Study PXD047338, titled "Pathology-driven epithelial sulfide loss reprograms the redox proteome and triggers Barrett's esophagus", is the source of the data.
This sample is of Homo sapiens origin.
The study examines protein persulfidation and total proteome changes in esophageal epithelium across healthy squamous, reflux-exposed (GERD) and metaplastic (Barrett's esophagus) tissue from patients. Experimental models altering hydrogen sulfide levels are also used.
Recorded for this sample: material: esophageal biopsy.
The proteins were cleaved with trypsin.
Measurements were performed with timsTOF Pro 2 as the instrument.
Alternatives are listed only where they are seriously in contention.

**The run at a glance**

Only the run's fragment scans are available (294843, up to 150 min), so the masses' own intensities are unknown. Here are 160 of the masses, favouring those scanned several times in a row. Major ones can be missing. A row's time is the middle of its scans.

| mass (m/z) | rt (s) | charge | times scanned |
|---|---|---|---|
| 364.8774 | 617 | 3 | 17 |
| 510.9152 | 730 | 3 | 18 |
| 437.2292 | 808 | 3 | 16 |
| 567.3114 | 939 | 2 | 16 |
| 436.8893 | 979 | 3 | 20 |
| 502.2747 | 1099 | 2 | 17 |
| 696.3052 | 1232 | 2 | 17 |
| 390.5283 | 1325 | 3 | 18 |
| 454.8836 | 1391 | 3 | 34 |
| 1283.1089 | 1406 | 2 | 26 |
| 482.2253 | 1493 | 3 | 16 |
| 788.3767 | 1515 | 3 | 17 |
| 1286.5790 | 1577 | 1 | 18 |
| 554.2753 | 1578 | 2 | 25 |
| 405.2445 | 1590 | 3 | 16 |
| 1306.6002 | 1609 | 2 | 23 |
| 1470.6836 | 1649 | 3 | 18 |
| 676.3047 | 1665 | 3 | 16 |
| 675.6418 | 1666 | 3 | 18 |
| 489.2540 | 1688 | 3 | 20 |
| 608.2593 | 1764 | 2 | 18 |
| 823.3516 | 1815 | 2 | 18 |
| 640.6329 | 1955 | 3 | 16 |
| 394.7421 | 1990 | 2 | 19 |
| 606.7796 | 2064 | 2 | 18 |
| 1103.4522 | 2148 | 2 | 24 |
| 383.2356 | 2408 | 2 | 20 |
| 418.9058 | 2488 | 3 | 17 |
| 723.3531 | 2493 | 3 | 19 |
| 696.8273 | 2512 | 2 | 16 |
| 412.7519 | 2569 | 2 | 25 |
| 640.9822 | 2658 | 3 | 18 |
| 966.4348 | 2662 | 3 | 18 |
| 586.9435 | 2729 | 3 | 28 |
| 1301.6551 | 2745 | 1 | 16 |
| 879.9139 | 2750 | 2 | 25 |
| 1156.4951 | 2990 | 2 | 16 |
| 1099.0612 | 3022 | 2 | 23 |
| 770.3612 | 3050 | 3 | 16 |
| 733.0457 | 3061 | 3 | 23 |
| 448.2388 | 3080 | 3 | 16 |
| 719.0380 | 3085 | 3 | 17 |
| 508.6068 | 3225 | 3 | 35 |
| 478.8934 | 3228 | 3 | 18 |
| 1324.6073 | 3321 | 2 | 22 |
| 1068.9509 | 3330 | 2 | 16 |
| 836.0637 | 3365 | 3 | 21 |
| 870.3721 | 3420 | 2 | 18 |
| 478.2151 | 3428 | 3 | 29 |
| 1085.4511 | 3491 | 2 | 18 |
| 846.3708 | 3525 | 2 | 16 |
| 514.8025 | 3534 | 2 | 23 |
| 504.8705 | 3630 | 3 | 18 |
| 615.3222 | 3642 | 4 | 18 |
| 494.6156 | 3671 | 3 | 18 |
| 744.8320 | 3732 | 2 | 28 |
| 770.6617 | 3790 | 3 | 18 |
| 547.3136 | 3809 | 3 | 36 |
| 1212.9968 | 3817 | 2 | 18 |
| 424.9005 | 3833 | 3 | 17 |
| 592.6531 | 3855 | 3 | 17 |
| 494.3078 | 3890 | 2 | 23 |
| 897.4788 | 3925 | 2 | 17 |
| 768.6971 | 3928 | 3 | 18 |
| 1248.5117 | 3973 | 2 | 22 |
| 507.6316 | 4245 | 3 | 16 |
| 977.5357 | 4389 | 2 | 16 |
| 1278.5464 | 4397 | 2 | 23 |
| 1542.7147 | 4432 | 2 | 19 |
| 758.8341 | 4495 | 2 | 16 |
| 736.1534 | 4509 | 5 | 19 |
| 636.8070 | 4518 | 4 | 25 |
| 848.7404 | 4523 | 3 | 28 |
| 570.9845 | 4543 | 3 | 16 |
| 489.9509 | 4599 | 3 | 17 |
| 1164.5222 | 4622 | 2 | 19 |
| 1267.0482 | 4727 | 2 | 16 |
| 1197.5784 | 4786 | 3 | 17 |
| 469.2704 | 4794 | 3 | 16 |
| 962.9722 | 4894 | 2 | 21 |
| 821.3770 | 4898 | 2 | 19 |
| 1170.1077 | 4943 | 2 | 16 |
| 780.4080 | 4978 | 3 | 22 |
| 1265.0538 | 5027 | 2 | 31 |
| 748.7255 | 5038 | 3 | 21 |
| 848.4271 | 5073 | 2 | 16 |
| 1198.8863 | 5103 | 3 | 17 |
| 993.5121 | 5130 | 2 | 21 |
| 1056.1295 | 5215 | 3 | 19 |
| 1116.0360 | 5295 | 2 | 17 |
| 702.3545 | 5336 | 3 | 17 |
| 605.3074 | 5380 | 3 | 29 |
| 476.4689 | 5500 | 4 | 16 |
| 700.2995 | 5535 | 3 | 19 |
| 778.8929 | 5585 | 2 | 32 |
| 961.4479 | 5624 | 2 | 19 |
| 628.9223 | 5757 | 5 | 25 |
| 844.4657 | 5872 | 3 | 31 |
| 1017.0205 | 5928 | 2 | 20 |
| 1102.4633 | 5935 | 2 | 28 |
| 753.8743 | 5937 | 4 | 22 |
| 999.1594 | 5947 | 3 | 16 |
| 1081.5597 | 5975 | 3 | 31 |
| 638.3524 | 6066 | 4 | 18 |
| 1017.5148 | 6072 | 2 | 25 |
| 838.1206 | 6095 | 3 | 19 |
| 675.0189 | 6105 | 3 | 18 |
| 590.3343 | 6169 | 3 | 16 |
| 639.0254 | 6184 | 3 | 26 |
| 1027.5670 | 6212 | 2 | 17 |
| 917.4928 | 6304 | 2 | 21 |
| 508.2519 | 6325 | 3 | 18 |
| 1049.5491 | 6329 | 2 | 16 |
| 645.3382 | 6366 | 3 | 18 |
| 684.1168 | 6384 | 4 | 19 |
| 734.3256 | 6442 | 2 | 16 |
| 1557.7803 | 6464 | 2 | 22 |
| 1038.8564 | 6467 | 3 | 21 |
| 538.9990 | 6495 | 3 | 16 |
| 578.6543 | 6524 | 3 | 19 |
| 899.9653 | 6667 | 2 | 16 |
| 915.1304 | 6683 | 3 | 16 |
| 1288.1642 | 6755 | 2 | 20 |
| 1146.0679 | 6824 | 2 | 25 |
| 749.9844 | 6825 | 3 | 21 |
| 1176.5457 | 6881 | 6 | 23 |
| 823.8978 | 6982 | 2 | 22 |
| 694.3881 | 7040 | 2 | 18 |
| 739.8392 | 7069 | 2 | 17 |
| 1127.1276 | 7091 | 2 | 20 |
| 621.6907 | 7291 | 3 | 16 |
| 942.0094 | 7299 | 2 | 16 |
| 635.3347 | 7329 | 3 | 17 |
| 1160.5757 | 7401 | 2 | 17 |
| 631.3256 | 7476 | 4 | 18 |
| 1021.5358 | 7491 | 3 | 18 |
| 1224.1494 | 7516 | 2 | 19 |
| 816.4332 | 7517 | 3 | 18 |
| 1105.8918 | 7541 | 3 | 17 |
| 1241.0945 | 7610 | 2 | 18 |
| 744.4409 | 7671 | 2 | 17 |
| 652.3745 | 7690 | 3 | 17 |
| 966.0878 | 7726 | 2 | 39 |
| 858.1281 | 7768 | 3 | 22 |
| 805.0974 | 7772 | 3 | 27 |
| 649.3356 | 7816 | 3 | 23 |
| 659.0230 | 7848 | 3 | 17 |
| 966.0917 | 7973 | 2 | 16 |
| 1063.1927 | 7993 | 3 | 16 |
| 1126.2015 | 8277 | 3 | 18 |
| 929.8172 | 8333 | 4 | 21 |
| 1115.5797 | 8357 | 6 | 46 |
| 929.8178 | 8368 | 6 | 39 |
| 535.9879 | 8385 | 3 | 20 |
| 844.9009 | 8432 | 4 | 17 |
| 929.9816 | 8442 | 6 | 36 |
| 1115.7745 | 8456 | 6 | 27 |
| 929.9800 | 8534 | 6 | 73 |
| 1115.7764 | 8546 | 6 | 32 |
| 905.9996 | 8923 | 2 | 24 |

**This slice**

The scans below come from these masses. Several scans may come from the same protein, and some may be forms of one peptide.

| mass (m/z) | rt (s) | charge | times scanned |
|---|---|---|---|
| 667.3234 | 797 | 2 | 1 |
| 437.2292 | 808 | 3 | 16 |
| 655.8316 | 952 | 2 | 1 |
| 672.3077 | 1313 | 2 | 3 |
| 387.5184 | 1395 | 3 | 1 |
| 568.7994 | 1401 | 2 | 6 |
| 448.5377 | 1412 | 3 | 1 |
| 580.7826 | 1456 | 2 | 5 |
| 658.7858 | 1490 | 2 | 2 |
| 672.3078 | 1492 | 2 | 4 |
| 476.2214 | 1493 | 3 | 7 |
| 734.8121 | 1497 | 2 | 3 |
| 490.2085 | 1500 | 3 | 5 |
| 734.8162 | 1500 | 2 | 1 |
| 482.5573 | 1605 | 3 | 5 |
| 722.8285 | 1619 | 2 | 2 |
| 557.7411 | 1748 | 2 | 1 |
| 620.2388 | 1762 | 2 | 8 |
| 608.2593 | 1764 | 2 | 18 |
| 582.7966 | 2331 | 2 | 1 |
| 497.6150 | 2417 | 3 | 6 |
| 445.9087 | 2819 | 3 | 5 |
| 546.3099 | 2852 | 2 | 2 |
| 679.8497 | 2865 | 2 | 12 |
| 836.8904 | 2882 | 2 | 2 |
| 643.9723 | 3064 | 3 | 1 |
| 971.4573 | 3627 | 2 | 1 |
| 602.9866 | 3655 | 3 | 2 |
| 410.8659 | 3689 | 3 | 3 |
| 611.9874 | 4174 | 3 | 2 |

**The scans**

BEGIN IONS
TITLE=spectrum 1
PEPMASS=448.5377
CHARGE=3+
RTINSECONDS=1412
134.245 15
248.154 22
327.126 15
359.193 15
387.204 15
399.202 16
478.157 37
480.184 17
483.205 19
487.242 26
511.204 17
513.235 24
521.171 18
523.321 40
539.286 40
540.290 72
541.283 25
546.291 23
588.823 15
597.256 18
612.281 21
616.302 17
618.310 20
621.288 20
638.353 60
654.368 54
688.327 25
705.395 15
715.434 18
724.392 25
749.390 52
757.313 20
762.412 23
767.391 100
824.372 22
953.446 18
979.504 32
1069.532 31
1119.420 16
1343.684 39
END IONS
Possible sequences:
#1 M[Oxidation]QDSVEDFKTK	70%
From: Keratin, type II cytoskeletal 4 (KRT4, P19013) (or a close relative), a common contaminant, if the peptide is right
Fragment annotation: y4 (523.321) | y5 (638.353) | y6 (767.391) | b4 (478.157) | y6-H2O (749.390)

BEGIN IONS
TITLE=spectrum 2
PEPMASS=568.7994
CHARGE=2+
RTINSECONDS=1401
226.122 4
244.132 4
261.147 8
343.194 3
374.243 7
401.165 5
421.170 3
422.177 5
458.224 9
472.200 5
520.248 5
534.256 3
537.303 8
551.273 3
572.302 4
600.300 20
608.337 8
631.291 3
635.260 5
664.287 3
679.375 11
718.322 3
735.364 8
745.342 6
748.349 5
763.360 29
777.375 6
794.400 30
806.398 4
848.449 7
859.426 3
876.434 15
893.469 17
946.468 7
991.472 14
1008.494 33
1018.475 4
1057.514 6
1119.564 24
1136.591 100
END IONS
Possible sequences:
#1 KDVDAAYLNK	99%
From: Keratin, type II cytoskeletal 4 (KRT4, P19013) (or a close relative), a common contaminant
Fragment annotation: y3 (374.243) | y4 (537.303) | y5 (608.337) | y6 (679.375) | y7 (794.400) | y8 (893.469) | y9 (1008.494) | b2 (244.132) | b3 (343.194) | b4 (458.224) | b6 (600.300) | b7 (763.360) | b8 (876.434) | y7-NH3 (777.375) | y9-NH3 (991.472) | b2-H2O (226.122) | b7-H2O (745.342) | b8-NH3 (859.426) | a6 (572.302) | a7 (735.364) | a8 (848.449) | parent (1136.591) | int(DVDA) (401.165) | int(DAAY) (421.170)

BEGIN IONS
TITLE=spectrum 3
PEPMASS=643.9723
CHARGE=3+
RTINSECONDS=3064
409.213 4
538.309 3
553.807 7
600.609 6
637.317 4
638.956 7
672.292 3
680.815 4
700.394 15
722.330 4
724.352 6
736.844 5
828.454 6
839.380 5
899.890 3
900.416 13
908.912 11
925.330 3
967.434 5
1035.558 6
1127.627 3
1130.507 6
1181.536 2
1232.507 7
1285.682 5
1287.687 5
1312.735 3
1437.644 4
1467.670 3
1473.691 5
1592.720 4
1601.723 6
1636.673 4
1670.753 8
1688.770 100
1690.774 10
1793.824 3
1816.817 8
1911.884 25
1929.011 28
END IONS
Possible sequences:
#1 LQSELKTM[Dioxidation]QDSVEDFK	90%
From: Keratin, type II cytoskeletal 4 (KRT4, P19013) (or a close relative), a common contaminant
Fragment annotation: y3 (409.213) | y5 (637.317) | y6 (724.352) | y7 (839.380) | y8 (967.434) | y12++ (736.844) | y13 (1601.723) | y14 (1688.770) | y15 (1816.817) | y15++ (908.912) | y14-H2O (1670.753) | y15-NH3++ (900.416)

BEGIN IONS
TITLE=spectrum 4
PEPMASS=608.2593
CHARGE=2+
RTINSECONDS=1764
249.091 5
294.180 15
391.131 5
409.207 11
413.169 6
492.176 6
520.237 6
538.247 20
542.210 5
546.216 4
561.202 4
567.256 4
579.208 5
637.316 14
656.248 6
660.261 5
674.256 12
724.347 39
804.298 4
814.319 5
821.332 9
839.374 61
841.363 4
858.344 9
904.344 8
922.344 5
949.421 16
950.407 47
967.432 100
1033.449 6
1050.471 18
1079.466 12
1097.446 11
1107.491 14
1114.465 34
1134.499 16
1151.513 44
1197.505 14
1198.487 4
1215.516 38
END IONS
Relative to scan 3, this peptide measures about 714.39 Da lighter. Recurring here: scan 3's y3, y5, y6, y7 and y8.
Possible sequences:
#1 TM[Oxidation]QDSVEDFK	99%
From: Keratin, type II cytoskeletal 4 (KRT4, P19013) (or a close relative), a common contaminant
Fragment annotation: y2 (294.180) | y3 (409.207) | y4 (538.247) | y5 (637.316) | y6 (724.347) | y7 (839.374) | y8 (967.432) | y9 (1114.465) | b2 (249.091) | b4 (492.176) | b5 (579.208) | b8 (922.344) | y4-H2O (520.237) | y8-H2O (949.421) | y8-NH3 (950.407) | y9-CH4SO (1050.471) | y9-NH3 (1097.446) | b5-H2O (561.202) | b6-H2O (660.261) | b8-CH4SO (858.344) | parent (1215.516)

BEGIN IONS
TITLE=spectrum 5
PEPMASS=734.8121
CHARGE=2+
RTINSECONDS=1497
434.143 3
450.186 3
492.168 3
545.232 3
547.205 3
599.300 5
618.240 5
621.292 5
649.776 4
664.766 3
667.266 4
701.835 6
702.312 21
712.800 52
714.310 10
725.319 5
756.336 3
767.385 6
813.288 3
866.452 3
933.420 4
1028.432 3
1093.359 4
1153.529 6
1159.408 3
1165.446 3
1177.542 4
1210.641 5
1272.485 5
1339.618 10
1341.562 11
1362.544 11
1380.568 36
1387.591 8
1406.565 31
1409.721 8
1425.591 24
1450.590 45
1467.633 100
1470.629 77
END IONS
Possible sequences:
#1 TM[Oxidation]QDSVEDFKTK plus an aluminium ion in place of three protons (+23.958 Da), site not determined	35%
From: Keratin, type II cytoskeletal 4 (KRT4, P19013) (or a close relative), a common contaminant, if the peptide is right
Fragment annotation: y6 (767.385) | y7 (866.452) | b9 (1093.359)

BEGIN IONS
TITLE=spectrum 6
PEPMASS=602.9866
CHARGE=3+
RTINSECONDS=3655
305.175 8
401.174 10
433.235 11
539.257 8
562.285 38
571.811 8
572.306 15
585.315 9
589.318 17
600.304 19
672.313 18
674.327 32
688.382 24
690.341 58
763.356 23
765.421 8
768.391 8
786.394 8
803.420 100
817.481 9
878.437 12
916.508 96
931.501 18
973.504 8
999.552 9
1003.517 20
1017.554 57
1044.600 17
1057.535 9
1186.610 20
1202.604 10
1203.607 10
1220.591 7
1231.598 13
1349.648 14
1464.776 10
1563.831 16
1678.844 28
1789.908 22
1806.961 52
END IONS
Against scan 2, this peptide measures about 670.35 Da heavier. Shared peaks include scan 2's b6 and b7. Shifted by that mass: scan 2's y3 to 1044.600 (y9 here), y7 to 1464.776 (y13 here), y8 to 1563.831 (y14 here), y9 to 1678.844 (y15 here).
Possible sequences:
#1 KDVDAAYLN[Deamidated]KVELEAK	95%
From: Keratin, type II cytoskeletal 4 (KRT4, P19013) (or a close relative), a common contaminant
Fragment annotation: y5 (589.318) | y6 (688.382) | y8 (931.501) | y9 (1044.600) | y13 (1464.776) | y14 (1563.831) | y15 (1678.844) | b6 (600.304) | b7 (763.356) | b14-H2O++ (786.394) | a6 (572.306)

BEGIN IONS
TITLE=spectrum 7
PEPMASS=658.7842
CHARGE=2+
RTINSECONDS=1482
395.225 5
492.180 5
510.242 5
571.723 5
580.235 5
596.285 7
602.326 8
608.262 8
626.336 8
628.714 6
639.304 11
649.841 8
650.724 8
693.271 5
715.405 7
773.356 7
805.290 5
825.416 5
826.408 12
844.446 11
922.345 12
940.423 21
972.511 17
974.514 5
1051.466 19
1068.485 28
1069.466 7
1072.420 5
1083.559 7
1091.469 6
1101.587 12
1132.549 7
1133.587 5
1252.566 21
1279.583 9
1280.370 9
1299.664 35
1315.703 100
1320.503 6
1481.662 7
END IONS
Compared with scan 4, this peptide measures about 101.05 Da heavier. Shared peaks include that scan's b4 and b8. Moved by the same mass: that scan's y2 to 395.225 (y3 here), y4 to 639.304 (y5 here), y7 to 940.423 (y8 here), y8 to 1068.485 (y9 here).
Possible sequences:
#1 TM[Oxidation]QDSVEDFKT	99%
From: Keratin, type II cytoskeletal 4 (KRT4, P19013) (or a close relative), a common contaminant
Fragment annotation: y3 (395.225) | y5 (639.304) | y8 (940.423) | y9 (1068.485) | y10++ (608.262) | b4 (492.180) | b8 (922.345) | y9-NH3 (1051.466)

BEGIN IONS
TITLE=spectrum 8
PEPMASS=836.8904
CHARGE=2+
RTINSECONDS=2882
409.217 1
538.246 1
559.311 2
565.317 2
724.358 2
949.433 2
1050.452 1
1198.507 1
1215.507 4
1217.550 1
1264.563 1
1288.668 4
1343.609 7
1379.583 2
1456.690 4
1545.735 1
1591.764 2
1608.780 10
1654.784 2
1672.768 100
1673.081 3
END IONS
Against scan 4, this peptide measures about 457.26 Da heavier. Shared peaks include scan 4's y4 and y6. Shifted by that mass: that scan's b4 to 949.433 (b8 here), b8 to 1379.583 (b12 here).
Possible sequences:
#1 SELKTM[Oxidation]QDSVEDFK	99%
From: Keratin, type II cytoskeletal 4 (KRT4, P19013) (or a close relative), a common contaminant
Fragment annotation: y4 (538.246) | y6 (724.358) | y10 (1215.507) | y11 (1343.609) | y12 (1456.690) | b5 (559.311) | b8 (949.433) | b11 (1264.563) | b12 (1379.583) | y10-NH3 (1198.507) | parent (1672.768)

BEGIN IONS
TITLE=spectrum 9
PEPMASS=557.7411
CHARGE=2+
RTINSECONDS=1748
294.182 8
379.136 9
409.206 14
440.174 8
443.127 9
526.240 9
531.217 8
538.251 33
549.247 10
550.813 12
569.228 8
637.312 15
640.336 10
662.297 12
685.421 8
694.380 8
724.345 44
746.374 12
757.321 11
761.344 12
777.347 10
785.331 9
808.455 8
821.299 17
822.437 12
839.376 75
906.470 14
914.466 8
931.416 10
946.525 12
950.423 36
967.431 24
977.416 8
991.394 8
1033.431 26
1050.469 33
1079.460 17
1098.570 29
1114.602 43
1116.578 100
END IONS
Relative to scan 4, this peptide measures about 101.04 Da lighter. Shared peaks include that scan's y2, y3, y4, y5, y6, y7 and y8. Moved by the same mass: scan 4's b8 to 821.299 (b7 here).
Possible sequences:
#1 M[Oxidation]QDSVEDFK	99%
From: Keratin, type II cytoskeletal 4 (KRT4, P19013) (or a close relative), a common contaminant
Fragment annotation: y2 (294.182) | y3 (409.206) | y4 (538.251) | y5 (637.312) | y6 (724.345) | y7 (839.376) | y8 (967.431) | b7 (821.299) | y8-NH3 (950.423)

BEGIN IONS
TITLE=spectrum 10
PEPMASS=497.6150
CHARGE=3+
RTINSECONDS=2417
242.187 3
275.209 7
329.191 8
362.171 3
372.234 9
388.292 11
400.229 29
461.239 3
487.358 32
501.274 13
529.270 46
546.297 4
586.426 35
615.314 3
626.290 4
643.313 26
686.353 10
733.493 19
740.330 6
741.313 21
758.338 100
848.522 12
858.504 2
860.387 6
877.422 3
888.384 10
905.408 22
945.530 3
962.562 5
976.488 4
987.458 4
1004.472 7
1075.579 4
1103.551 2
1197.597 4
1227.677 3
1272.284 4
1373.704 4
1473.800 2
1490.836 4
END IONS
Possible sequences:
#1 RTAAENDFVVLKK	99%
From: Keratin, type II cytoskeletal 4 (KRT4, P19013) (or a close relative), a common contaminant
Fragment annotation: y2 (275.209) | y3 (388.292) | y4 (487.358) | y5 (586.426) | y6 (733.493) | y7 (848.522) | y8 (962.562) | b3 (329.191) | b4 (400.229) | b5 (529.270) | b6 (643.313) | b7 (758.338) | b8 (905.408) | b9 (1004.472) | b10 (1103.551) | y8-NH3 (945.530) | b6-NH3 (626.290) | b7-H2O (740.330) | b7-NH3 (741.313) | b8-NH3 (888.384) | a4 (372.234) | a5 (501.274) | a6 (615.314) | int(LK) (242.187) | int(DFV) (362.171) | int(DFVV) (461.239)

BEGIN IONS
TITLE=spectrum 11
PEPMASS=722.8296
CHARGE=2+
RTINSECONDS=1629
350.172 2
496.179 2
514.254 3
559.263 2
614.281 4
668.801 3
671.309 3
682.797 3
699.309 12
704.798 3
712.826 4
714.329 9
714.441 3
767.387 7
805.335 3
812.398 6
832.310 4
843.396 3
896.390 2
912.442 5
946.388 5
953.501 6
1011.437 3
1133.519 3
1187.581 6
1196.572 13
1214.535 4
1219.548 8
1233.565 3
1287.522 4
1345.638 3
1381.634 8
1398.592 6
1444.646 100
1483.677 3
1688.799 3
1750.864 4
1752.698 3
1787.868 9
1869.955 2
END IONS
Compared with scan 4, this peptide measures about 229.14 Da heavier. Shifted by that mass: scan 4's y4 to 767.387 (y6 here), y6 to 953.501 (y8 here), y8 to 1196.572 (y10 here).
Possible sequences:
#1 TM[Oxidation]QDSVEDFKTK	90%
From: Keratin, type II cytoskeletal 4 (KRT4, P19013) (or a close relative), a common contaminant
Fragment annotation: y6 (767.387) | y8 (953.501) | y10 (1196.572) | b6-CH4SO (614.281) | parent-NH3++ (714.329)

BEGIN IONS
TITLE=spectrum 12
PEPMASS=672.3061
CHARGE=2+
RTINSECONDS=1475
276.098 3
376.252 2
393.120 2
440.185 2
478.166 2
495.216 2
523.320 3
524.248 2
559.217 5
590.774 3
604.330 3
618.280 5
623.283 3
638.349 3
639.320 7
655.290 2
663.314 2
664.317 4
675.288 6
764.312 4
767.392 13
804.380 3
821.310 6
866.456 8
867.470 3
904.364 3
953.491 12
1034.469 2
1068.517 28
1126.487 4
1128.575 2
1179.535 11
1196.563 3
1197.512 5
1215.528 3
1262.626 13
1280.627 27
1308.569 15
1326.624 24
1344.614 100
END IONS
Compared with scan 11, the neutral mass is about 101.05 Da lighter. Shared peaks include that scan's y6, y8 and y10.
Possible sequences:
#1 M[Oxidation]QDSVEDFKTK	99%
From: Keratin, type II cytoskeletal 4 (KRT4, P19013) (or a close relative), a common contaminant
Fragment annotation: y3 (376.252) | y4 (523.320) | y5 (638.349) | y6 (767.392) | y7 (866.456) | y8 (953.491) | y9 (1068.517) | y10 (1196.563) | b2 (276.098) | b4 (478.166) | b7 (821.310) | b10 (1197.512) | y10-NH3 (1179.535) | b5-H2O (559.217) | b8-CH4SO (904.364) | parent-H2O++ (663.314)

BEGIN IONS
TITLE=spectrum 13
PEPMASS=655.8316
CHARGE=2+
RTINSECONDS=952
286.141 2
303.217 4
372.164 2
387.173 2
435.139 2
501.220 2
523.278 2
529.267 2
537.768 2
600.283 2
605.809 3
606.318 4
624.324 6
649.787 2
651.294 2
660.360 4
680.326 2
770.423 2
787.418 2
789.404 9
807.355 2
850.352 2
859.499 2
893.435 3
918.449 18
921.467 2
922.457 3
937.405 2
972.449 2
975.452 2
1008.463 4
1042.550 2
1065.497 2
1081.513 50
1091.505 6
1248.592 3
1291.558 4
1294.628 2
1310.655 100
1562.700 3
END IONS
Possible sequences:
#1 TKYEEEIN[Deamidated]KR	98%
From: Keratin, type II cytoskeletal 4 (KRT4, P19013) (or a close relative), a common contaminant
Fragment annotation: y2 (303.217) | y5 (660.360) | y6 (789.404) | y7 (918.449) | y8 (1081.513) | b5 (651.294) | b7 (893.435) | b8 (1008.463) | parent (1310.655) | int(EEEI) (501.220)

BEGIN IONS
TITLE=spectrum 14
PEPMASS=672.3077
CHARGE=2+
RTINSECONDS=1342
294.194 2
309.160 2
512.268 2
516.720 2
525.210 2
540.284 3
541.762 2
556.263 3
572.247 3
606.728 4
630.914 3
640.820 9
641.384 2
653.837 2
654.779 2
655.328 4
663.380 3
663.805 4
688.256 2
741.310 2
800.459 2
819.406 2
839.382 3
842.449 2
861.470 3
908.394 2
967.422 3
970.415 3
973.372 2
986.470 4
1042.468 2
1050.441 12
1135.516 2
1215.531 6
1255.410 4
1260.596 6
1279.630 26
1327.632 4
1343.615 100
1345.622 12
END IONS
Compared with scan 4, this peptide measures about 128.10 Da heavier. Shared peaks include that scan's y7 and y8. Shifted by that mass: scan 4's b8 to 1050.441 (b9 here).
Possible sequences:
#1 KTM[Oxidation]QDSVEDFK	55%
From: Keratin, type II cytoskeletal 4 (KRT4, P19013) (or a close relative), a common contaminant, if the peptide is right
Fragment annotation: y7 (839.382) | y8 (967.422) | y10 (1215.531) | b9 (1050.441) | b9-H2O++ (516.720) | parent-NH3++ (663.805) | parent (1343.615)

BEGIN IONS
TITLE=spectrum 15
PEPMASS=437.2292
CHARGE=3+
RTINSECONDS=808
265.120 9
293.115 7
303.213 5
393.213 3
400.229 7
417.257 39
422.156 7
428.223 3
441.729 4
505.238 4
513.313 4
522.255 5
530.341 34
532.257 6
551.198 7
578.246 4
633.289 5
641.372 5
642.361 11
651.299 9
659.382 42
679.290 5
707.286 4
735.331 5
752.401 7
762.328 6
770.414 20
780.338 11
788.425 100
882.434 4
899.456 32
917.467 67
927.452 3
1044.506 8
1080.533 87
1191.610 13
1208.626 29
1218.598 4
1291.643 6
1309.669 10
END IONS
Relative to scan 13, the neutral mass is about 0.98 Da lighter. The peaks in common include scan 13's b5 and y2. Moved by the same mass: that scan's y5 to 659.382, y6 to 788.425, y7 to 917.467, y8 to 1080.533.
Possible sequences:
#1 TKYEEEINKR	99%
From: Keratin, type II cytoskeletal 4 (KRT4, P19013) (or a close relative), a common contaminant
Fragment annotation: y2 (303.213) | y3 (417.257) | y4 (530.341) | y5 (659.382) | y6 (788.425) | y7 (917.467) | y8 (1080.533) | y9 (1208.626) | b3 (393.213) | b4 (522.255) | b5 (651.299) | b6 (780.338) | y3-NH3 (400.229) | y4-NH3 (513.313) | y5-H2O (641.372) | y5-NH3 (642.361) | y6-H2O (770.414) | y7-H2O (899.456) | y8-NH3++ (532.257) | y9-NH3 (1191.610) | b5-H2O (633.289) | b6-H2O (762.328) | parent (1309.669) | int(YE-CO) (265.120) | int(YE) (293.115) | int(YEE) (422.156) | int(YEEE) (551.198)

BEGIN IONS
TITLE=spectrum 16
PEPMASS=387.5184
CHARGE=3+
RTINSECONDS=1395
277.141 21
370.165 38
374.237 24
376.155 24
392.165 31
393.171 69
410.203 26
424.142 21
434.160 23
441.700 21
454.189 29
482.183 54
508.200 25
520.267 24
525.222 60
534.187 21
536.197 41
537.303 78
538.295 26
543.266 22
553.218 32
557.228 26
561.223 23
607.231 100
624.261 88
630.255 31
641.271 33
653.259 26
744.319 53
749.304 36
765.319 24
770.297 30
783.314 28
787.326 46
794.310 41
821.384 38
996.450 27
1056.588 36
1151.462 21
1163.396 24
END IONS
Possible sequences:
#1 KDVDAAYLNK and an aluminium ion in place of three protons (+23.958 Da), position not fixed by the fragments	35%
From: Keratin, type II cytoskeletal 4 (KRT4, P19013) (or a close relative), a common contaminant, if the peptide is right
Fragment annotation: y3 (374.237) | y4 (537.303) | b4 (482.183) | b5 (553.218) | b6 (624.261) | b7 (787.326) | y4-NH3 (520.267) | b5-NH3 (536.197) | b6-NH3 (607.231) | b7-NH3 (770.297) | b8-H2O++ (441.700) | b9-H2O (996.450) | a4 (454.189) | a5 (525.222)

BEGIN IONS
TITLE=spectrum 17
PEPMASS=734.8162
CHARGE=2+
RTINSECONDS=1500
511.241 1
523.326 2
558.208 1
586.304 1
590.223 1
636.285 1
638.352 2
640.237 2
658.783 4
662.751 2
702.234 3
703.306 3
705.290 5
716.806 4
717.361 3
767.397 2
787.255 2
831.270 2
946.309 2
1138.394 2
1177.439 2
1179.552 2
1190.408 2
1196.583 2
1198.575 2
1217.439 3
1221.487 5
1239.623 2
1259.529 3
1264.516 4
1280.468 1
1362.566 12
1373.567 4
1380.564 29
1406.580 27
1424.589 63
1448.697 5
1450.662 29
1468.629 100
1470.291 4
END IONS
Possible sequences:
#1 TM[Oxidation]QDSVEDFKTK + an aluminium ion in place of three protons (+23.958 Da) (site open)	40%
From: Keratin, type II cytoskeletal 4 (KRT4, P19013) (or a close relative), a common contaminant, if the peptide is right
Fragment annotation: y4 (523.326) | y5 (638.352) | y6 (767.397) | b6 (702.234) | b7 (831.270) | b8 (946.309) | b10 (1221.487) | parent (1468.629)

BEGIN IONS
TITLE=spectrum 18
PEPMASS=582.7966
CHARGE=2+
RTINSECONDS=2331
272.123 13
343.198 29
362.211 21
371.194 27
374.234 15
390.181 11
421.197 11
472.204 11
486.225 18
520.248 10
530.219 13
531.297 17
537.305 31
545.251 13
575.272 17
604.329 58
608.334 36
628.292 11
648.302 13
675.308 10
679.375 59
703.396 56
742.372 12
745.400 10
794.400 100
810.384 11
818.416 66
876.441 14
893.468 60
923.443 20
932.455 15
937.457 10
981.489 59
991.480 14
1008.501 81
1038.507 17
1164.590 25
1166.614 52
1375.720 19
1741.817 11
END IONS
Against scan 2, the neutral mass is about 27.99 Da heavier. Shared peaks include that scan's y3, y4, y5, y6, y7, y8 and y9. Moved by the same mass: that scan's b2 to 272.123, b3 to 371.194, b4 to 486.225, b6 to 628.292.
Possible sequences:
#1 K[Formyl]DVDAAYLNK	90%
From: Keratin, type II cytoskeletal 4 (KRT4, P19013) (or a close relative), a common contaminant
Fragment annotation: y3 (374.234) | y4 (537.305) | y5 (608.334) | y6 (679.375) | y7 (794.400) | y8 (893.468) | y9 (1008.501) | b2 (272.123) | b3 (371.194) | b4 (486.225) | b6 (628.292) | y8-NH3 (876.441) | y9-NH3 (991.480) | a3 (343.198) | parent (1164.590)

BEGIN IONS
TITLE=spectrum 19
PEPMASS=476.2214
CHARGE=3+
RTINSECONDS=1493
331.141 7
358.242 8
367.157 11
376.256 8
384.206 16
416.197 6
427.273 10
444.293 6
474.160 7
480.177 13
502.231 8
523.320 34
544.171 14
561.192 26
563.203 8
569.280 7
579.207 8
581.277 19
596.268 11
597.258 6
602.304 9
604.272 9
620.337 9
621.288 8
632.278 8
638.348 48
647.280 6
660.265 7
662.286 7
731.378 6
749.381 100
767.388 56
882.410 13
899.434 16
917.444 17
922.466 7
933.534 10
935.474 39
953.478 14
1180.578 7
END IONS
Possible sequences:
#1 TM[Oxidation]QDSVE[Dehydrated]DFKTK	25%
#2 T[Dehydrated]M[Oxidation]QDSVEDFKTK	25%
#3 TM[Oxidation]QD[Dehydrated]SVEDFKTK	20%
#4 TM[Oxidation]QDS[Dehydrated]VEDFKTK	10%
Localization is not certain.
From: Keratin, type II cytoskeletal 4 (KRT4, P19013) (or a close relative), a common contaminant, if the peptide is right
Fragment annotation for the first candidate: y3 (376.256) | y4 (523.320) | y5 (638.348) | y6 (749.381) | y8 (935.474) | b5 (579.207) | y3-H2O (358.242) | y5-H2O (620.337) | y6-H2O (731.378) | y10-NH3++ (581.277) | b4-H2O (474.160) | b5-H2O (561.192) | b6-H2O (660.265) | int(E[Dehydrated]DFK) (502.231)

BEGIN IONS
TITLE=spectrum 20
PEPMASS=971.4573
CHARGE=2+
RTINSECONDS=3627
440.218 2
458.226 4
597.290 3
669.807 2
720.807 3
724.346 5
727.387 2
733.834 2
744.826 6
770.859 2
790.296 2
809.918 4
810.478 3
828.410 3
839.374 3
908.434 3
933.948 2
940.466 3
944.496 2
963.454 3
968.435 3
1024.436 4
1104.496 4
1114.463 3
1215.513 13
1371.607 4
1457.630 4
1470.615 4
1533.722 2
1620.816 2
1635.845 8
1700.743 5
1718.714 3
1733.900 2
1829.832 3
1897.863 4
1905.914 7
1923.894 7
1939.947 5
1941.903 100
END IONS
Against scan 8, the neutral mass is about 269.13 Da heavier. Recurring here: scan 8's y6 and y10. Shifted by that mass: scan 8's b11 to 1533.722 (b13 here).
Possible sequences:
#1 LQSELK[Formyl]TM[Oxidation]QDSVEDFK	90%
From: Keratin, type II cytoskeletal 4 (KRT4, P19013) (or a close relative), a common contaminant
Fragment annotation: y6 (724.346) | y7 (839.374) | y9 (1114.463) | y10 (1215.513) | y11 (1371.607) | y14 (1700.743) | b4 (458.226) | b6 (727.387) | b13 (1533.722) | y12-H2O++ (733.834) | b4-H2O (440.218) | parent (1941.903)

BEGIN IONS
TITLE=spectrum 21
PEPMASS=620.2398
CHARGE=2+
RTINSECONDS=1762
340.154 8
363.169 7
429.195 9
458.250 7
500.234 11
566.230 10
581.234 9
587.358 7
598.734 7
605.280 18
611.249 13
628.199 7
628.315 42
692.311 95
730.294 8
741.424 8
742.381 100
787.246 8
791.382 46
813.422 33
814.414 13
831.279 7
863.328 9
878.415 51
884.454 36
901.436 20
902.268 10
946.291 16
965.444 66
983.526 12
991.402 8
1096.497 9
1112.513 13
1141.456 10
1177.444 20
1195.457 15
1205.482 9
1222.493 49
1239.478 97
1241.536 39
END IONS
Possible sequences:
#1 TM[Oxidation]QDSVEDFK, carrying an aluminium ion in place of three protons (+23.958 Da) at an undetermined site	40%
From: Keratin, type II cytoskeletal 4 (KRT4, P19013) (or a close relative), a common contaminant, if the peptide is right
Fragment annotation: y7 (863.328) | y8 (991.402) | b7 (831.279) | b8 (946.291) | y6-H2O (730.294) | parent-H2O++ (611.249) | parent (1239.478)

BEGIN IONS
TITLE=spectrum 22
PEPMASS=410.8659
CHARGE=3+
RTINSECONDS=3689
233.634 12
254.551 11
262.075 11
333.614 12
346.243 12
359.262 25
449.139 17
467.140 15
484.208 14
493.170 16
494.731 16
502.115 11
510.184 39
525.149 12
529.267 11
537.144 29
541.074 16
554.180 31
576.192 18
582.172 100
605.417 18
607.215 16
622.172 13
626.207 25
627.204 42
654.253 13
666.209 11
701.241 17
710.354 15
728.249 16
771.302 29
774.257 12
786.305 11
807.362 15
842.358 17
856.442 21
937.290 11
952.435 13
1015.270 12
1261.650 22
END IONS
Possible sequences: none found

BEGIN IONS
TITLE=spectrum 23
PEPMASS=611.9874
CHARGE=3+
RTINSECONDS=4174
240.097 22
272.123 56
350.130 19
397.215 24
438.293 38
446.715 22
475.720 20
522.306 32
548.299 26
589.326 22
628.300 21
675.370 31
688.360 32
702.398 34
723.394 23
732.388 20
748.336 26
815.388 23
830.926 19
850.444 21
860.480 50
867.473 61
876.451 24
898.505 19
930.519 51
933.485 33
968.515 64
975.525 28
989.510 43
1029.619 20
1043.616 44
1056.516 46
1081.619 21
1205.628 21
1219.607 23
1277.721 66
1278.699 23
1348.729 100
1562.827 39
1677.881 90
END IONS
Relative to scan 18, this peptide measures about 669.36 Da heavier. Recurring here: scan 18's b2 and b6. Moved by the same mass: that scan's y3 to 1043.616 (y9 here), y5 to 1277.721 (y11 here), y6 to 1348.729 (y12 here), y8 to 1562.827 (y14 here), y9 to 1677.881 (y15 here).
Possible sequences:
#1 K[Formyl]DVDAAYLNKVELEAK	90%
From: Keratin, type II cytoskeletal 4 (KRT4, P19013) (or a close relative), a common contaminant
Fragment annotation: y5 (589.326) | y8 (930.519) | y9 (1043.616) | y9++ (522.306) | y11 (1277.721) | y12 (1348.729) | y13++ (732.388) | y14 (1562.827) | y15 (1677.881) | b2 (272.123) | b6 (628.300) | y13-H2O++ (723.394) | y15-NH3++ (830.926)

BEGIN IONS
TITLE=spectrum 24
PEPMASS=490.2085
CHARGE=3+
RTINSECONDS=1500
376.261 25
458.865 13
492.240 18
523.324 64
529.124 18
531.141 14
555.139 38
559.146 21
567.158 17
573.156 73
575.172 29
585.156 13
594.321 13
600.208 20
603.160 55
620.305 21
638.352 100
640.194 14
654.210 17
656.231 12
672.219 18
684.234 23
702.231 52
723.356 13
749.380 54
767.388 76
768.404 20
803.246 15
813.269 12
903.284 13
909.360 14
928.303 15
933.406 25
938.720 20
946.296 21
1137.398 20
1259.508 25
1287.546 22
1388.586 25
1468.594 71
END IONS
Possible sequences:
#1 TM[Oxidation]QDSVEDFKTK with an aluminium ion in place of three protons (+23.958 Da); the site is not settled	40%
From: Keratin, type II cytoskeletal 4 (KRT4, P19013) (or a close relative), a common contaminant, if the peptide is right
Fragment annotation: y3 (376.261) | y4 (523.324) | y5 (638.352) | y6 (767.388) | b5 (603.160) | b6 (702.231) | b8 (946.296) | y6-H2O (749.380) | b5-H2O (585.156) | b6-H2O (684.234) | b7-H2O (813.269) | b8-H2O (928.303) | a5 (575.172) | int(DFKT) (492.240)

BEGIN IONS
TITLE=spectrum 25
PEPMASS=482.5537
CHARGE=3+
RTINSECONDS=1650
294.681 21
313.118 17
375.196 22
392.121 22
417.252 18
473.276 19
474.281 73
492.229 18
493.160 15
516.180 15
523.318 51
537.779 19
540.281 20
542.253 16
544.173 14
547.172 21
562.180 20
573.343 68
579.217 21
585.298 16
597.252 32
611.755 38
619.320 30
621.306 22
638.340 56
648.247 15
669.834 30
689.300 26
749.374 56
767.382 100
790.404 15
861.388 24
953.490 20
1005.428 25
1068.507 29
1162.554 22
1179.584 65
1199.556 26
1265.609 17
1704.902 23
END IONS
Relative to scan 12, this peptide measures about 102.04 Da heavier. Shared peaks include scan 12's y4, y5, y6, y8 and y9.
Possible sequences:
#1 TM[Oxidation]Q[Deamidated]DSVEDFKTK	65%
#2 TM[Oxidation]QDSVEDFKTK at M+1	15%
Deamidation and a 13C precursor both add about 1 Da.
From: Keratin, type II cytoskeletal 4 (KRT4, P19013) (or a close relative), a common contaminant, if the peptide is right
Fragment annotation for the first candidate: y4 (523.318) | y5 (638.340) | y6 (767.382) | y8 (953.490) | y9 (1068.507) | b4 (493.160) | y5-NH3 (621.306) | y6-H2O (749.374) | y6-H2O++ (375.196) | b5-H2O (562.180)

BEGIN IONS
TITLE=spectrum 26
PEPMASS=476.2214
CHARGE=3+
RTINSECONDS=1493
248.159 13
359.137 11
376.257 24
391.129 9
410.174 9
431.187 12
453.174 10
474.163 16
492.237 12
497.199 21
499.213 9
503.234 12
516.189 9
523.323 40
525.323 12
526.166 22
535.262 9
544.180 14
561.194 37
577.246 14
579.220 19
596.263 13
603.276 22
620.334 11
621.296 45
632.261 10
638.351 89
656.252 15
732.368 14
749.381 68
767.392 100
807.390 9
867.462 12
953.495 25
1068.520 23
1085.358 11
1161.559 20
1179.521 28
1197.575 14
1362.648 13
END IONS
Against scan 12, this peptide measures about 83.04 Da heavier. Recurring here: scan 12's y3, y4, y5, y6, y8 and y9. Shifted by that mass: that scan's b2 to 359.137 (b3 here).
Possible sequences:
#1 T[Dehydrated]M[Oxidation]QDSVEDFKTK	80%
From: Keratin, type II cytoskeletal 4 (KRT4, P19013) (or a close relative), a common contaminant, if the peptide is right
Fragment annotation: y2 (248.159) | y3 (376.257) | y4 (523.323) | y5 (638.351) | y6 (767.392) | y8 (953.495) | y9 (1068.520) | b3 (359.137) | b4 (474.163) | b5 (561.194) | y5-H2O (620.334) | y6-H2O (749.381) | b5-CH4SO (497.199) | b5-NH3 (544.180) | b6-CH4SO (596.263) | b11-NH3++ (632.261) | int(M[Oxidation]QD) (391.129)

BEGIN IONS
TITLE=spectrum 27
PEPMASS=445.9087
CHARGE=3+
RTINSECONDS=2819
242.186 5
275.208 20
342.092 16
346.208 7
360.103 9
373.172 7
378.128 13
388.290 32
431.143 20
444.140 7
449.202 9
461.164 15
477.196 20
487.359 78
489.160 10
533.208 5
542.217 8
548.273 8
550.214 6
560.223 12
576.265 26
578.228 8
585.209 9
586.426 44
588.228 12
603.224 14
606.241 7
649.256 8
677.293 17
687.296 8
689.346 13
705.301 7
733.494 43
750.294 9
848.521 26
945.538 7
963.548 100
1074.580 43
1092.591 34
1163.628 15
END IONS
Compared with scan 10, the neutral mass is about 155.12 Da lighter. Recurring here: scan 10's y2, y3, y4, y5, y6 and y7. Moved by the same mass: that scan's b7 to 603.224 (b6 here), b8 to 750.294 (b7 here).
Possible sequences:
#1 TAAEN[Deamidated]DFVVLKK	99%
From: Keratin, type II cytoskeletal 4 (KRT4, P19013) (or a close relative), a common contaminant
Fragment annotation: y2 (275.208) | y3 (388.290) | y4 (487.359) | y5 (586.426) | y6 (733.494) | y7 (848.521) | y8 (963.548) | y9 (1092.591) | y10 (1163.628) | b4 (373.172) | b6 (603.224) | b7 (750.294) | y8-H2O (945.538) | y9-H2O (1074.580) | b6-H2O (585.209) | int(LK) (242.186) | int(EN[Deamidated]D-H2O) (342.092) | int(EN[Deamidated]D) (360.103) | int(N[Deamidated]DF) (378.128) | int(AEN[Deamidated]D) (431.143) | int(N[Deamidated]DFV) (477.196)

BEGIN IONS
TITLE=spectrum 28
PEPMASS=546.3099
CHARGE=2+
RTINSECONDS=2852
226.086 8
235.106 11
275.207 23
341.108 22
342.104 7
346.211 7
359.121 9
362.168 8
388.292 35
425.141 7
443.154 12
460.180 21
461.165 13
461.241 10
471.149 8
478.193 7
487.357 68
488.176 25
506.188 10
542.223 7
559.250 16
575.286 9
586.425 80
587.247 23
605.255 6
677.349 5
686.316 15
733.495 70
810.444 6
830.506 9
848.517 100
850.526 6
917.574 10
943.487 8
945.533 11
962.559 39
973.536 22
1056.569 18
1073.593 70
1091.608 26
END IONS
Relative to scan 10, the neutral mass is about 399.22 Da lighter. Shared peaks include scan 10's y2, y3, y4, y5, y6, y7 and y8. Moved by the same mass: that scan's b7 to 359.121 (b3 here), b8 to 506.188 (b4 here), b9 to 605.255 (b5 here).
Possible sequences:
#1 ENDFVVLKK	99%
From: Keratin, type II cytoskeletal 4 (KRT4, P19013) (or a close relative), a common contaminant
Fragment annotation: y2 (275.207) | y3 (388.292) | y4 (487.357) | y5 (586.425) | y6 (733.495) | y7 (848.517) | y8 (962.559) | b3 (359.121) | b4 (506.188) | b5 (605.255) | y7-H2O (830.506) | y8-NH3 (945.533) | b2-H2O (226.086) | b3-H2O (341.108) | b4-H2O (488.176) | b5-H2O (587.247) | b6-H2O (686.316) | a4 (478.193) | parent (1091.608) | int(FVV) (346.211) | int(DFV) (362.168) | int(DFVV) (461.241)

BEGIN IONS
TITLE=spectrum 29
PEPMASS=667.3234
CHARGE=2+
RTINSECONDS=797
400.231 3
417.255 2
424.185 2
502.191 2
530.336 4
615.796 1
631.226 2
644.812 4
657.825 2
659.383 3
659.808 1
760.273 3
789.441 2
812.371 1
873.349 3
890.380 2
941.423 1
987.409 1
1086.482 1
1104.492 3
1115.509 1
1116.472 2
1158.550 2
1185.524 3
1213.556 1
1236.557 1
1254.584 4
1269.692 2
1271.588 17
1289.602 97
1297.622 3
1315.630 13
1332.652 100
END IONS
Possible sequences:
#1 TKYEEEINKR and an aluminium ion in place of three protons (+23.958 Da), position not fixed by the fragments	40%
From: Keratin, type II cytoskeletal 4 (KRT4, P19013) (or a close relative), a common contaminant, if the peptide is right
Fragment annotation: y3 (417.255) | y4 (530.336) | y5 (659.383) | y6 (812.371) | y7 (941.423) | y8 (1104.492) | y3-NH3 (400.231) | y8-H2O (1086.482)

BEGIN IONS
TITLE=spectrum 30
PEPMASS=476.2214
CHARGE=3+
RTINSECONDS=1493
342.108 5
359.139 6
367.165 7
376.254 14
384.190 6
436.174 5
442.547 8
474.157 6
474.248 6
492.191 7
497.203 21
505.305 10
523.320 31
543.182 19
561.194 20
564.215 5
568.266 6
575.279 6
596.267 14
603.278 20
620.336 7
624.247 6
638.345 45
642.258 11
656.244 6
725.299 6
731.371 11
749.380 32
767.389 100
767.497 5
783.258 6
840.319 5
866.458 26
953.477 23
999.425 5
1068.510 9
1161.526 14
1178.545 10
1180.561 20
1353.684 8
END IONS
Against scan 12, the neutral mass is about 83.04 Da heavier. Recurring here: that scan's y3, y4, y5, y6, y7, y8 and y9. Moved by the same mass: that scan's b2 to 359.139 (b3 here).
Possible sequences:
#1 T[Dehydrated]M[Oxidation]QDSVEDFKTK	70%
#2 TM[Oxidation]QD[Dehydrated]SVEDFKTK	10%
Localization is not certain.
From: Keratin, type II cytoskeletal 4 (KRT4, P19013) (or a close relative), a common contaminant, if the peptide is right
Fragment annotation for the first candidate: y3 (376.254) | y4 (523.320) | y5 (638.345) | y6 (767.389) | y7 (866.458) | y8 (953.477) | y9 (1068.510) | b3 (359.139) | b4 (474.157) | b5 (561.194) | y4-H2O (505.305) | y5-H2O (620.336) | y6-H2O (749.380) | y10-H2O (1178.545) | b3-NH3 (342.108) | b5-H2O (543.182) | b6-CH4SO (596.267) | b6-H2O (642.258)

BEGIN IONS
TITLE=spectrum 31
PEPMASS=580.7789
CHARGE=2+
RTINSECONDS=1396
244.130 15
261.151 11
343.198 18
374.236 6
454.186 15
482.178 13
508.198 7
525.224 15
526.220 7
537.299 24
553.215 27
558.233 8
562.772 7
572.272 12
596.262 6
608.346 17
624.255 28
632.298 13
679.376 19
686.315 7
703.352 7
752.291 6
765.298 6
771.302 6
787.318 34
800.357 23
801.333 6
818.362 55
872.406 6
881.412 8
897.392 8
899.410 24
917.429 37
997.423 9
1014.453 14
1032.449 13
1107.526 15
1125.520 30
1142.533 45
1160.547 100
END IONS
Relative to scan 2, this peptide measures about 23.96 Da heavier. Shared peaks include scan 2's b2, b3, y3, y4, y5 and y6. Moved by the same mass: scan 2's b4 to 482.178, b6 to 624.255, b7 to 787.318, y7 to 818.362, y8 to 917.429.
Possible sequences:
#1 KDVDAAYLNK with an aluminium ion in place of three protons (+23.958 Da); the site is not settled	90%
From: Keratin, type II cytoskeletal 4 (KRT4, P19013) (or a close relative), a common contaminant
Fragment annotation: y2 (261.151) | y3 (374.236) | y4 (537.299) | y5 (608.346) | y6 (679.376) | y7 (818.362) | y8 (917.429) | y9 (1032.449) | b2 (244.130) | b3 (343.198) | b4 (482.178) | b5 (553.215) | b6 (624.255) | b7 (787.318) | b9 (1014.453) | y7-H2O (800.357) | y7-NH3 (801.333) | y8-H2O (899.410) | b9-NH3 (997.423) | a4 (454.186) | a5 (525.224) | a6 (596.262) | parent-NH3++ (572.272) | parent (1160.547)

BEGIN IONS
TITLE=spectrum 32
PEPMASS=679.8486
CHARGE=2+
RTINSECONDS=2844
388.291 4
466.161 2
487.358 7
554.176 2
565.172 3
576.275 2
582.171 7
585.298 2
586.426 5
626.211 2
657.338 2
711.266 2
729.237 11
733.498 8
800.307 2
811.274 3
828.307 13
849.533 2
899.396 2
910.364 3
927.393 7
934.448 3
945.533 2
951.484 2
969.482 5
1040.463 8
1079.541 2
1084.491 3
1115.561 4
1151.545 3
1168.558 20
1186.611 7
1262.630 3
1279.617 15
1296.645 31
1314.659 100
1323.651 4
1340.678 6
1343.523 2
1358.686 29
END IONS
Possible sequences:
#1 TAAENDFVVLKK plus an aluminium ion in place of three protons (+23.958 Da), site not determined	40%
From: Keratin, type II cytoskeletal 4 (KRT4, P19013) (or a close relative), a common contaminant, if the peptide is right
Fragment annotation: y3 (388.291) | y4 (487.358) | y5 (586.426) | y6 (733.498) | y9 (1115.561) | y10 (1186.611) | b6 (626.211) | b10 (1084.491) | y8-NH3 (945.533) | y10-NH3++ (585.298) | parent (1358.686)

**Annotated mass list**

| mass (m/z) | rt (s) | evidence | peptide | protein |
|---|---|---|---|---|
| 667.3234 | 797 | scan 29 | TKYEEEINKR with an aluminium ion in place of three protons (+23.958 Da); the site is not settled (only a guess) | KRT4 (or a close relative), a contaminant, if the peptide is right |
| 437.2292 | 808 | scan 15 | TKYEEEINKR | KRT4 (or a close relative), a contaminant |
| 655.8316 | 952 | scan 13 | TKYEEEIN[Deamidated]KR | KRT4 (or a close relative), a contaminant |
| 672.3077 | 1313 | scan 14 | KTM[Oxidation]QDSVEDFK (uncertain) | KRT4 (or a close relative), a contaminant, if the peptide is right |
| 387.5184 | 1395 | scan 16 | KDVDAAYLNK with an aluminium ion in place of three protons (+23.958 Da); the site is not settled (only a guess) | KRT4 (or a close relative), a contaminant, if the peptide is right |
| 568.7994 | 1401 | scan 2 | KDVDAAYLNK | KRT4 (or a close relative), a contaminant |
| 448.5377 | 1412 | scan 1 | M[Oxidation]QDSVEDFKTK (uncertain) | KRT4 (or a close relative), a contaminant, if the peptide is right |
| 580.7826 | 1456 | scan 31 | KDVDAAYLNK with an aluminium ion in place of three protons (+23.958 Da) (unlocalised) | KRT4 (or a close relative), a contaminant |
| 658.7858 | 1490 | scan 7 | TM[Oxidation]QDSVEDFKT | KRT4 (or a close relative), a contaminant |
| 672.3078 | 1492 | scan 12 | M[Oxidation]QDSVEDFKTK | KRT4 (or a close relative), a contaminant |
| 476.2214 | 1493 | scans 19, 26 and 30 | T[Dehydrated]M[Oxidation]QDSVEDFKTK (uncertain) | KRT4 (or a close relative), a contaminant, if the peptide is right |
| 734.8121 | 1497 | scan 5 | TM[Oxidation]QDSVEDFKTK plus an aluminium ion in place of three protons (+23.958 Da), site not determined (only a guess) | KRT4 (or a close relative), a contaminant, if the peptide is right |
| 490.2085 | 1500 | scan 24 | TM[Oxidation]QDSVEDFKTK + an aluminium ion in place of three protons (+23.958 Da) (site open) (only a guess) | KRT4 (or a close relative), a contaminant, if the peptide is right |
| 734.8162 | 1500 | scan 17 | TM[Oxidation]QDSVEDFKTK + an aluminium ion in place of three protons (+23.958 Da) (site open) (only a guess) | KRT4 (or a close relative), a contaminant, if the peptide is right |
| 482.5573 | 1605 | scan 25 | TM[Oxidation]Q[Deamidated]DSVEDFKTK (uncertain) | KRT4 (or a close relative), a contaminant, if the peptide is right |
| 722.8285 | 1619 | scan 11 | TM[Oxidation]QDSVEDFKTK | KRT4 (or a close relative), a contaminant |
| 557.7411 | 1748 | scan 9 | M[Oxidation]QDSVEDFK | KRT4 (or a close relative), a contaminant |
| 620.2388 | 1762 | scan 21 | TM[Oxidation]QDSVEDFK plus an aluminium ion in place of three protons (+23.958 Da), site not determined (only a guess) | KRT4 (or a close relative), a contaminant, if the peptide is right |
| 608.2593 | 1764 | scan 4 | TM[Oxidation]QDSVEDFK | KRT4 (or a close relative), a contaminant |
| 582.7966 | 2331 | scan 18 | K[Formyl]DVDAAYLNK | KRT4 (or a close relative), a contaminant |
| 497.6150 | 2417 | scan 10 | RTAAENDFVVLKK | KRT4 (or a close relative), a contaminant |
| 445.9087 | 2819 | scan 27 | TAAEN[Deamidated]DFVVLKK | KRT4 (or a close relative), a contaminant |
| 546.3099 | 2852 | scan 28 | ENDFVVLKK | KRT4 (or a close relative), a contaminant |
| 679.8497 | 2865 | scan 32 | TAAENDFVVLKK with an aluminium ion in place of three protons (+23.958 Da); the site is not settled (only a guess) | KRT4 (or a close relative), a contaminant, if the peptide is right |
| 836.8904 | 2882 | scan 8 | SELKTM[Oxidation]QDSVEDFK | KRT4 (or a close relative), a contaminant |
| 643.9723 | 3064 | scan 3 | LQSELKTM[Dioxidation]QDSVEDFK | KRT4 (or a close relative), a contaminant |
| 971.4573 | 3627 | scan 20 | LQSELK[Formyl]TM[Oxidation]QDSVEDFK | KRT4 (or a close relative), a contaminant |
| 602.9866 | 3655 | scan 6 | KDVDAAYLN[Deamidated]KVELEAK | KRT4 (or a close relative), a contaminant |
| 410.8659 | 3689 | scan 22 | no label | - |
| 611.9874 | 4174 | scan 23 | K[Formyl]DVDAAYLNKVELEAK | KRT4 (or a close relative), a contaminant |

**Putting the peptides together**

- Scans 2, 3, 4, 6, 7, 8, 9, 10, 11, 12, 13, 15, 18, 20, 23, 27, 28 and 31: 13 peptides of Keratin, type II cytoskeletal 4 (KRT4, P19013), a common contaminant. These scans cover residues 209-261 of its 520 residues. 1 of the peptides could also come from a close relative. Scans 1, 5, 14, 16, 17, 19, 21, 24, 25, 26, 29, 30 and 32 may belong here too.